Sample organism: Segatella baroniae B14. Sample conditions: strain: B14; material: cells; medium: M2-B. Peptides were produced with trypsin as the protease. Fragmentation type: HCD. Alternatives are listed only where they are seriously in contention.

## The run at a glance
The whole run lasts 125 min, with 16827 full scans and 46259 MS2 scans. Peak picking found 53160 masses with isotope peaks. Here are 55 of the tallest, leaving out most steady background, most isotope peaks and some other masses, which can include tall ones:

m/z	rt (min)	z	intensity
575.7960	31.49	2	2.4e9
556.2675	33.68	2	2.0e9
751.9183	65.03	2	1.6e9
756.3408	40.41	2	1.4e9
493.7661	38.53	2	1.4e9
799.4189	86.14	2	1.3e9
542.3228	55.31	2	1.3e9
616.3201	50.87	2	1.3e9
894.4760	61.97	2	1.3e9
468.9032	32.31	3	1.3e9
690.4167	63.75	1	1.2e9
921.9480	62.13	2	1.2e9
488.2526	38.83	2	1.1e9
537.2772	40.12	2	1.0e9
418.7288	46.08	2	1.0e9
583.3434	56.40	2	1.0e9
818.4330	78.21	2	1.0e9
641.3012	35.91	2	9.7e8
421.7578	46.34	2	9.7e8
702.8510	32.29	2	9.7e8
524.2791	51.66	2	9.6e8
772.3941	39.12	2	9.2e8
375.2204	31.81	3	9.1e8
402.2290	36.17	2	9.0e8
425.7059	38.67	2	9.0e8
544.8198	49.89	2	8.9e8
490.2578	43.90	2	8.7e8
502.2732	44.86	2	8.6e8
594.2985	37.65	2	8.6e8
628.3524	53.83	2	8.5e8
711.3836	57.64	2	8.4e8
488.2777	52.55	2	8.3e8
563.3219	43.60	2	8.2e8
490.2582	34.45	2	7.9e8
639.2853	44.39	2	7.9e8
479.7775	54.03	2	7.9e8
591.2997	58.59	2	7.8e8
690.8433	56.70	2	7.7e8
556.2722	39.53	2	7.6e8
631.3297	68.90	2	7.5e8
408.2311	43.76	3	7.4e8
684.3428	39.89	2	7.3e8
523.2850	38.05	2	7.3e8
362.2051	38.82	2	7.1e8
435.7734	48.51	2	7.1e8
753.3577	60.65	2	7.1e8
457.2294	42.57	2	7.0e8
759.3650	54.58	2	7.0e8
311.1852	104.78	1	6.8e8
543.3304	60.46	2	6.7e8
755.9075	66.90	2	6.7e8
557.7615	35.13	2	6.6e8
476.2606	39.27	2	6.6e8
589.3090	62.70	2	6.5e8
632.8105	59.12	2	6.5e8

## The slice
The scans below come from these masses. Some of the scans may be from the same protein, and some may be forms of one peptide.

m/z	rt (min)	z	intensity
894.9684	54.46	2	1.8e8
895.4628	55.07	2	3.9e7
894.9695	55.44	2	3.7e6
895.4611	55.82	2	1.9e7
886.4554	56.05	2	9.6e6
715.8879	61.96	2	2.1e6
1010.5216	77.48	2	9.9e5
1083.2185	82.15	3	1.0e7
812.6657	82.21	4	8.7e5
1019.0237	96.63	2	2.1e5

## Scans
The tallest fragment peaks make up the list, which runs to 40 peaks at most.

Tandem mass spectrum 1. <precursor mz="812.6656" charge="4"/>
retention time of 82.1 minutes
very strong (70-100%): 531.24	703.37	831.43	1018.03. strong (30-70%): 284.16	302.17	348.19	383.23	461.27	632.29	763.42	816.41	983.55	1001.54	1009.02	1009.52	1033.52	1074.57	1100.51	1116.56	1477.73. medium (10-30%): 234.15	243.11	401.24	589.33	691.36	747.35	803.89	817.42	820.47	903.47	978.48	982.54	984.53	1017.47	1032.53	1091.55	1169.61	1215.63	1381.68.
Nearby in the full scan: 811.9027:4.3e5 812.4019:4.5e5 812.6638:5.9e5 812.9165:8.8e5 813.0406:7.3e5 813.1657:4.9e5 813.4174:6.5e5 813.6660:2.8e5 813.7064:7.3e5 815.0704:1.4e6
Peptide: TVTVVDANGNEIGTASIKDFVDGLQNQINSK 0.99
Peak labels:
| m/z | ion |
|---|---|
| 234.15 | y(2) |
| 243.11 | int. QN |
| 284.16 | b(3)-H2O |
| 302.17 | b(3) |
| 348.19 | y(3) |
| 383.23 | b(4)-H2O |
| 401.24 | b(4) |
| 461.27 | y(4) |
| 589.33 | y(5) |
| 703.37 | y(6) |
| 831.43 | y(7) |
| 903.47 | y(16) 2+ |
| 1001.54 | y(9) |
| 1009.02 | y(19)-H2O 2+ |
| 1009.52 | y(19)-NH3 2+ |
| 1018.03 | y(19) 2+ |
| 1074.57 | y(20) 2+ |
| 1100.51 | b(11) |
| 1116.56 | y(10) |
| 1215.63 | y(11) |
| 1477.73 | y(13) |

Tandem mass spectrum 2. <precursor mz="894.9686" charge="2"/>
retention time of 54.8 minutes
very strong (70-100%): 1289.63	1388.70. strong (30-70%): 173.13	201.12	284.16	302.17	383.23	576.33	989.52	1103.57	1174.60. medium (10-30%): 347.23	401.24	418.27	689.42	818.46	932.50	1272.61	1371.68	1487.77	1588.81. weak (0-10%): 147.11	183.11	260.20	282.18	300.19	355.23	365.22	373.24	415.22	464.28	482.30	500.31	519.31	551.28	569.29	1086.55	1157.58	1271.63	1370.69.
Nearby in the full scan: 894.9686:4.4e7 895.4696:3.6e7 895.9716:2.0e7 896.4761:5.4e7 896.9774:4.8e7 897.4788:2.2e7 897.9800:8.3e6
Peptide: TVTVVDANGNEIGTASIK 0.99
Peak labels:
| m/z | ion |
|---|---|
| 147.11 | y(1) |
| 173.13 | a(2) |
| 183.11 | b(2)-H2O |
| 201.12 | b(2) |
| 260.20 | y(2) |
| 282.18 | int. VTV-H2O |
| 284.16 | b(3)-H2O |
| 300.19 | int. VTV |
| 302.17 | b(3) |
| 347.23 | y(3) |
| 373.24 | a(4) |
| 383.23 | b(4)-H2O |
| 401.24 | b(4) |
| 415.22 | int. TVVD |
| 418.27 | y(4) |
| 482.30 | b(5)-H2O |
| 500.31 | b(5) |
| 519.31 | y(5) |
| 576.33 | y(6) |
| 689.42 | y(7) |
| 818.46 | y(8) |
| 932.50 | y(9) |
| 989.52 | y(10) |
| 1086.55 | y(11)-NH3 |
| 1103.57 | y(11) |
| 1157.58 | y(12)-NH3 |
| 1174.60 | y(12) |
| 1271.63 | y(13)-H2O |
| 1272.61 | y(13)-NH3 |
| 1289.63 | y(13) |
| 1370.69 | y(14)-H2O |
| 1371.68 | b(14) |
| 1388.70 | y(14) |
| 1487.77 | y(15) |
| 1588.81 | y(16) |

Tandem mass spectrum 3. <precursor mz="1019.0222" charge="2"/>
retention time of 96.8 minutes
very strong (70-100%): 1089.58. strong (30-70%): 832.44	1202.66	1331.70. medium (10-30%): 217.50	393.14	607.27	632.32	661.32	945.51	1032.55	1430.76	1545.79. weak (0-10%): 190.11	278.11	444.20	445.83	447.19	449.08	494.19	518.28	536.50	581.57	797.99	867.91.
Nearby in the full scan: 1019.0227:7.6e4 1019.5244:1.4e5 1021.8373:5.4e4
Peptide: LTYNDVEIGSITVNEELK 0.99
Peak labels:
| m/z | ion |
|---|---|
| 278.11 | int. YN |
| 393.14 | int. YND |
| 494.19 | int. TYND |
| 518.28 | y(4) |
| 607.27 | b(5) |
| 632.32 | y(5) |
| 832.44 | y(7) |
| 945.51 | y(8) |
| 1032.55 | y(9) |
| 1089.58 | y(10) |
| 1202.66 | y(11) |
| 1331.70 | y(12) |
| 1430.76 | y(13) |
| 1545.79 | y(14) |

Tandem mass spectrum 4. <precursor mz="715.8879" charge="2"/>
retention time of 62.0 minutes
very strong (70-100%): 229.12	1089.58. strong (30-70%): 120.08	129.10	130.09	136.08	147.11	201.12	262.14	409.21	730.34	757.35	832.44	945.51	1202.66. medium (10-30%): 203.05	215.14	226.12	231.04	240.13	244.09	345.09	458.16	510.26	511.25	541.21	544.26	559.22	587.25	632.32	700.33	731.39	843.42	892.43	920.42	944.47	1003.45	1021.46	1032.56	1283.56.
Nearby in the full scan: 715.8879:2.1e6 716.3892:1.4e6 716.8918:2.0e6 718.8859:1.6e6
Against scan 3, this peptide measures about 606.27 Da lighter. Recurring here: that scan's y(5), y(7), y(9), y(10) and y(11).
Peptide: VEIGSITVNEELK 0.99
Peak labels:
| m/z | ion |
|---|---|
| 129.10 | y(1)-H2O |
| 130.09 | y(1)-NH3 |
| 147.11 | y(1) |
| 201.12 | a(2) |
| 215.14 | int. IT |
| 229.12 | b(2) |
| 244.09 | int. NE |
| 632.32 | y(5) |
| 731.39 | y(6) |
| 832.44 | y(7) |
| 1032.56 | y(9) |
| 1089.58 | y(10) |
| 1202.66 | y(11) |

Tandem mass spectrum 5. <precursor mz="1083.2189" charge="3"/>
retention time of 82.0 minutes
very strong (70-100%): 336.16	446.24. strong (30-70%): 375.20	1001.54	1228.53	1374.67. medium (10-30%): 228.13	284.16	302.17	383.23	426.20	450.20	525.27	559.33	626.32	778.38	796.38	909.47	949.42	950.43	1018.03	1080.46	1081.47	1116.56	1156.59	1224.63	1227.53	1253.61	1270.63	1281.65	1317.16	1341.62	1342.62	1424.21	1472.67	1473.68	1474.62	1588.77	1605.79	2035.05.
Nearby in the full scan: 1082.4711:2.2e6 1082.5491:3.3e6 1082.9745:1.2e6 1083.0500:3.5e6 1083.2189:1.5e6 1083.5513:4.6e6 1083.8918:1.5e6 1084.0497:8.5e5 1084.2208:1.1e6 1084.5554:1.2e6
The same neutral mass as scan 1, at another charge and at about the same time. Shared peaks include that scan's b(3), y(9), y(10) and y(19) 2+.
Peptide: TVTVVDANGNEIGTASIKDFVDGLQNQINSK 0.90
Peak labels:
| m/z | ion |
|---|---|
| 284.16 | b(3)-H2O |
| 302.17 | b(3) |
| 383.23 | b(4)-H2O |
| 1001.54 | y(9) |
| 1018.03 | y(19) 2+ |
| 1116.56 | y(10) |
| 1224.63 | y(23) 2+ |
| 1253.61 | b(13)-NH3 |
| 1270.63 | b(13) |
| 1281.65 | y(24) 2+ |
| 1317.16 | y(25) 2+ |
| 1374.67 | y(26) 2+ |
| 1424.21 | y(27) 2+ |
| 2035.05 | y(19) |
Likely co-fragmented peptide: NIFAIPAEQVTSTITQNPGY (2+, m/z 1082.55): b(2) 228.13, y(3) 336.16, b(3) 375.20, b(4) 446.24, y(4) 450.20, b(5) 559.33

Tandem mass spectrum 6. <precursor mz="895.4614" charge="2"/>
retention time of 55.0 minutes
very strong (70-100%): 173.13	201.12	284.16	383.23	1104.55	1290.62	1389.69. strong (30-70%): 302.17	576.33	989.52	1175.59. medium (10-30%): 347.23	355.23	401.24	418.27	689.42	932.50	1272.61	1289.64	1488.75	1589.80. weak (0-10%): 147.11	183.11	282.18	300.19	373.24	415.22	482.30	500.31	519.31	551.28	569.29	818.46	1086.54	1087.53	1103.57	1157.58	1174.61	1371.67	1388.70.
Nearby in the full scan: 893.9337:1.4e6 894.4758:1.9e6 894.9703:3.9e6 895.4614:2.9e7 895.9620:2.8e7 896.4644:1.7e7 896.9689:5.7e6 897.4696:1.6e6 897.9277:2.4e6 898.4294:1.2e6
Compared with scan 2, this peptide measures about 0.99 Da heavier. The peaks in common include scan 2's y(3), y(4), y(5), y(6), y(7), y(8), y(9) and y(10). Moved by the same mass: scan 2's y(11) to 1104.55, y(12) to 1175.59, y(13) to 1290.62, y(14) to 1389.69, y(15) to 1488.75.
Peptide: TVTVVDAN(+0.98)GNEIGTASIK 0.99
Peak labels:
| m/z | ion |
|---|---|
| 147.11 | y(1) |
| 173.13 | a(2) |
| 183.11 | b(2)-H2O |
| 201.12 | b(2) |
| 282.18 | int. VTV-H2O |
| 284.16 | b(3)-H2O |
| 300.19 | int. VTV |
| 302.17 | b(3) |
| 347.23 | y(3) |
| 373.24 | a(4) |
| 383.23 | b(4)-H2O |
| 401.24 | b(4) |
| 415.22 | int. TVVD |
| 418.27 | y(4) |
| 482.30 | b(5)-H2O |
| 500.31 | b(5) |
| 519.31 | y(5) |
| 576.33 | y(6) |
| 689.42 | y(7) |
| 818.46 | y(8) |
| 932.50 | y(9) |
| 989.52 | y(10) |
| 1086.54 | y(11)-H2O |
| 1087.53 | y(11)-NH3 |
| 1104.55 | y(11) |
| 1157.58 | y(12)-H2O |
| 1175.59 | y(12) |
| 1272.61 | y(13)-H2O |
| 1290.62 | y(13) |
| 1371.67 | y(14)-H2O |
| 1389.69 | y(14) |
| 1488.75 | y(15) |
| 1589.80 | y(16) |

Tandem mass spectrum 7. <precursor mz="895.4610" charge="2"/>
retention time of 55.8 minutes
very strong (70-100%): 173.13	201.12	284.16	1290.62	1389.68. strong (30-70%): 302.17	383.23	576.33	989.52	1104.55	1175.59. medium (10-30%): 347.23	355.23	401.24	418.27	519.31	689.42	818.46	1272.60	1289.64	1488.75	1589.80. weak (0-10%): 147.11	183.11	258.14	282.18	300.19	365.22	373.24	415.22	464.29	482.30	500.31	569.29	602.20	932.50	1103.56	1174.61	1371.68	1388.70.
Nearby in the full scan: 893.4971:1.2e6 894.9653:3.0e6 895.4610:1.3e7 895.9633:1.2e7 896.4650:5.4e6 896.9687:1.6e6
Same precursor as scan 6. Recurring here: that scan's y(9), y(10), y(11), y(12), y(13), y(14), y(15) and y(16).
Peptide: TVTVVDAN(+0.98)GNEIGTASIK 0.99
Peak labels:
| m/z | ion |
|---|---|
| 147.11 | y(1) |
| 173.13 | a(2) |
| 183.11 | b(2)-H2O |
| 201.12 | b(2) |
| 282.18 | int. VTV-H2O |
| 284.16 | b(3)-H2O |
| 300.19 | int. VTV |
| 302.17 | b(3) |
| 347.23 | y(3) |
| 373.24 | a(4) |
| 383.23 | b(4)-H2O |
| 401.24 | b(4) |
| 415.22 | int. TVVD |
| 418.27 | y(4) |
| 482.30 | b(5)-H2O |
| 500.31 | b(5) |
| 519.31 | y(5) |
| 576.33 | y(6) |
| 689.42 | y(7) |
| 818.46 | y(8) |
| 932.50 | y(9) |
| 989.52 | y(10) |
| 1104.55 | y(11) |
| 1175.59 | y(12) |
| 1272.60 | y(13)-H2O |
| 1290.62 | y(13) |
| 1371.68 | y(14)-H2O |
| 1389.68 | y(14) |
| 1488.75 | y(15) |
| 1589.80 | y(16) |

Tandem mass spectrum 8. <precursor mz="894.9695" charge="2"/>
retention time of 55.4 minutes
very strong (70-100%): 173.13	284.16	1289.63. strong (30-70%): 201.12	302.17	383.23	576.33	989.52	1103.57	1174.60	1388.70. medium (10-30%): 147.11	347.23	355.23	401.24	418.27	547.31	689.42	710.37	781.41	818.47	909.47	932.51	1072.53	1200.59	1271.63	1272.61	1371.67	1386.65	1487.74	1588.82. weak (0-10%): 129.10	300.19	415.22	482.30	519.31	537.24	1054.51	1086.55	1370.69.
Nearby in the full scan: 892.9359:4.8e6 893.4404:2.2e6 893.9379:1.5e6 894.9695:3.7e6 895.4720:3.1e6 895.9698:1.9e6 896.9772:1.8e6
Same precursor as scan 2. Recurring here: scan 2's y(8), y(9), y(10), y(11), y(12), y(13), y(14) and y(16).
Peptide: TVTVVDANGNEIGTASIK 0.99
Peak labels:
| m/z | ion |
|---|---|
| 129.10 | y(1)-H2O |
| 147.11 | y(1) |
| 173.13 | a(2) |
| 201.12 | b(2) |
| 284.16 | b(3)-H2O |
| 300.19 | int. VTV |
| 302.17 | b(3) |
| 347.23 | y(3) |
| 383.23 | b(4)-H2O |
| 401.24 | b(4) |
| 415.22 | int. TVVD |
| 418.27 | y(4) |
| 482.30 | b(5)-H2O |
| 519.31 | y(5) |
| 576.33 | y(6) |
| 689.42 | y(7) |
| 818.47 | y(8) |
| 932.51 | y(9) |
| 989.52 | y(10) |
| 1086.55 | y(11)-NH3 |
| 1103.57 | y(11) |
| 1174.60 | y(12) |
| 1271.63 | y(13)-H2O |
| 1272.61 | y(13)-NH3 |
| 1289.63 | y(13) |
| 1370.69 | y(14)-H2O |
| 1371.67 | b(14) |
| 1388.70 | y(14) |
| 1588.82 | y(16) |
Likely co-fragmented peptide: STLTDAQYQAYTAEVK (2+, m/z 894.93): y(5) 547.31, y(6) 710.37, y(7) 781.41, y(8) 909.47, y(9) 1072.53, y(10) 1200.59, y(12) 1386.65

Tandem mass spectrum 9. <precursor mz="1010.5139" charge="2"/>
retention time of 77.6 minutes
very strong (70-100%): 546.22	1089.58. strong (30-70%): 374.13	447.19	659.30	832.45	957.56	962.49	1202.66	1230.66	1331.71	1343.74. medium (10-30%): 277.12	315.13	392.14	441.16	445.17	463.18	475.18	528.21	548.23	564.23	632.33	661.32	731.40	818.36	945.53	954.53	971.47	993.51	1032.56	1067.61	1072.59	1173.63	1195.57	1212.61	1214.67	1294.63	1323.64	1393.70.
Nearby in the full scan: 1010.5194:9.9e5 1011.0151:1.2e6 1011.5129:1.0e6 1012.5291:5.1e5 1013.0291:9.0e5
Peptide: LTYN(-17.03)DVEIGSITVNEELK 0.35; or other 0.65
Peak labels:
| m/z | ion |
|---|---|
| 441.16 | int. N(-17.03)DVE |
| 475.18 | int. YN(-17.03)DV |
| 632.33 | y(5) |
| 731.40 | y(6) |
| 818.36 | b(7) |
| 832.45 | y(7) |
| 945.53 | y(8) |
| 1032.56 | y(9) |
| 1089.58 | y(10) |
| 1202.66 | y(11) |
| 1331.71 | y(12) |

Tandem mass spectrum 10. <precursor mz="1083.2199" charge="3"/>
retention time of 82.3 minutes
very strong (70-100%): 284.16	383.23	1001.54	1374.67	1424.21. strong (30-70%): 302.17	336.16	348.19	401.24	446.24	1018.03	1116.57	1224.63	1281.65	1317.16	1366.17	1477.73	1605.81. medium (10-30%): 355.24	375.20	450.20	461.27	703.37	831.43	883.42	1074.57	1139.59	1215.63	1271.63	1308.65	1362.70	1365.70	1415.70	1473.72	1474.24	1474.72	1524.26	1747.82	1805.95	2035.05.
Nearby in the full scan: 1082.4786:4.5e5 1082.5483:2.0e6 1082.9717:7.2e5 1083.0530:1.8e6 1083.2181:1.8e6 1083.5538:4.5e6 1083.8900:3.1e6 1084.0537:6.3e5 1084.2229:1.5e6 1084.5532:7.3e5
Same precursor as scan 5 and at about the same time. The peaks in common include scan 5's y(10), y(19), y(19) 2+, y(23) 2+, y(24) 2+, y(25) 2+, y(26) 2+ and y(27) 2+.
Peptide: TVTVVDANGNEIGTASIKDFVDGLQNQINSK 0.99
Peak labels:
| m/z | ion |
|---|---|
| 284.16 | b(3)-H2O |
| 302.17 | b(3) |
| 348.19 | y(3) |
| 383.23 | b(4)-H2O |
| 401.24 | b(4) |
| 461.27 | y(4) |
| 703.37 | y(6) |
| 831.43 | y(7) |
| 1001.54 | y(9) |
| 1018.03 | y(19) 2+ |
| 1074.57 | y(20) 2+ |
| 1116.57 | y(10) |
| 1215.63 | y(11) |
| 1224.63 | y(23) 2+ |
| 1281.65 | y(24) 2+ |
| 1308.65 | y(25)-NH3 2+ |
| 1317.16 | y(25) 2+ |
| 1362.70 | y(12) |
| 1366.17 | y(26)-NH3 2+ |
| 1374.67 | y(26) 2+ |
| 1415.70 | y(27)-NH3 2+ |
| 1424.21 | y(27) 2+ |
| 1477.73 | y(13) |
| 1524.26 | y(29) 2+ |
| 1605.81 | y(14) |
| 1805.95 | y(16) |
| 2035.05 | y(19) |
Likely co-fragmented peptide: NIFAIPAEQVTSTITQNPGY (2+, m/z 1082.55): y(3) 336.16, b(3) 375.20, b(4) 446.24, y(4) 450.20

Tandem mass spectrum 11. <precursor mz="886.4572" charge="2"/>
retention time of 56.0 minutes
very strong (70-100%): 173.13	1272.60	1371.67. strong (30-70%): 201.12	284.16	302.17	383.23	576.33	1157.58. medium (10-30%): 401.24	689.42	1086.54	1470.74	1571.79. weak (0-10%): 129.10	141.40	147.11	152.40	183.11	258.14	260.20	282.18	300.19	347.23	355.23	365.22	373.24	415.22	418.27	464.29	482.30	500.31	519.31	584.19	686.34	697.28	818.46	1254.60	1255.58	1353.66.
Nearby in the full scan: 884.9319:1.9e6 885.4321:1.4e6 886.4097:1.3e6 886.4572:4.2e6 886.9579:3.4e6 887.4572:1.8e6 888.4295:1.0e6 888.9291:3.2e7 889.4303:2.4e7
Peptide: TVTVVDAN(-17.03)GNEIGTASIK 0.35; or TVTVVDANGN(-17.03)EIGTASIK 0.35; or other 0.30
The peaks do not settle the modification site.
Peak labels (first sequence):
| m/z | ion |
|---|---|
| 129.10 | y(1)-H2O |
| 147.11 | y(1) |
| 173.13 | a(2) |
| 183.11 | b(2)-H2O |
| 201.12 | b(2) |
| 260.20 | y(2) |
| 282.18 | int. VTV-H2O |
| 284.16 | b(3)-H2O |
| 300.19 | int. VTV |
| 302.17 | b(3) |
| 347.23 | y(3) |
| 373.24 | a(4) |
| 383.23 | b(4)-H2O |
| 401.24 | b(4) |
| 415.22 | int. TVVD |
| 418.27 | y(4) |
| 482.30 | b(5)-H2O |
| 500.31 | b(5) |
| 519.31 | y(5) |
| 576.33 | y(6) |
| 686.34 | y(14) 2+ |
| 689.42 | y(7) |
| 818.46 | y(8) |
| 1086.54 | y(11) |
| 1157.58 | y(12) |
| 1254.60 | y(13)-H2O |
| 1255.58 | y(13)-NH3 |
| 1272.60 | y(13) |
| 1353.66 | y(14)-H2O |
| 1371.67 | y(14) |
| 1470.74 | y(15) |
| 1571.79 | y(16) |

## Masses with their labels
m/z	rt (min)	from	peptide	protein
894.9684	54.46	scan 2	TVTVVDANGNEIGTASIK	Putative lipoprotein (D8DWD4)
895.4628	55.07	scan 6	TVTVVDAN(+0.98)GNEIGTASIK	Putative lipoprotein (D8DWD4)
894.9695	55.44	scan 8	TVTVVDANGNEIGTASIK	Putative lipoprotein (D8DWD4)
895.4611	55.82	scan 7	TVTVVDAN(+0.98)GNEIGTASIK	Putative lipoprotein (D8DWD4)
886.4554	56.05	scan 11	TVTVVDAN(-17.03)GNEIGTASIK (only a guess)	Putative lipoprotein (D8DWD4), if the peptide is right
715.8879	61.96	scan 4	VEIGSITVNEELK	Putative lipoprotein (D8DWD4)
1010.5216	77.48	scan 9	LTYN(-17.03)DVEIGSITVNEELK (only a guess)	Putative lipoprotein (D8DWD4), if the peptide is right
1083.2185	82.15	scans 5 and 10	TVTVVDANGNEIGTASIKDFVDGLQNQINSK	Putative lipoprotein (D8DWD4)
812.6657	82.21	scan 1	TVTVVDANGNEIGTASIKDFVDGLQNQINSK	Putative lipoprotein (D8DWD4)
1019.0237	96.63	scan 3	LTYNDVEIGSITVNEELK	Putative lipoprotein (D8DWD4)

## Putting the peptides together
- Scans 1, 2, 3, 4, 5, 6, 7, 8 and 10: 4 peptides of Putative lipoprotein (PBR_1964, D8DWD4, Segatella baroniae). These scans cover residues 416-464 of its 637 residues. Scans 9 and 11 may belong here too.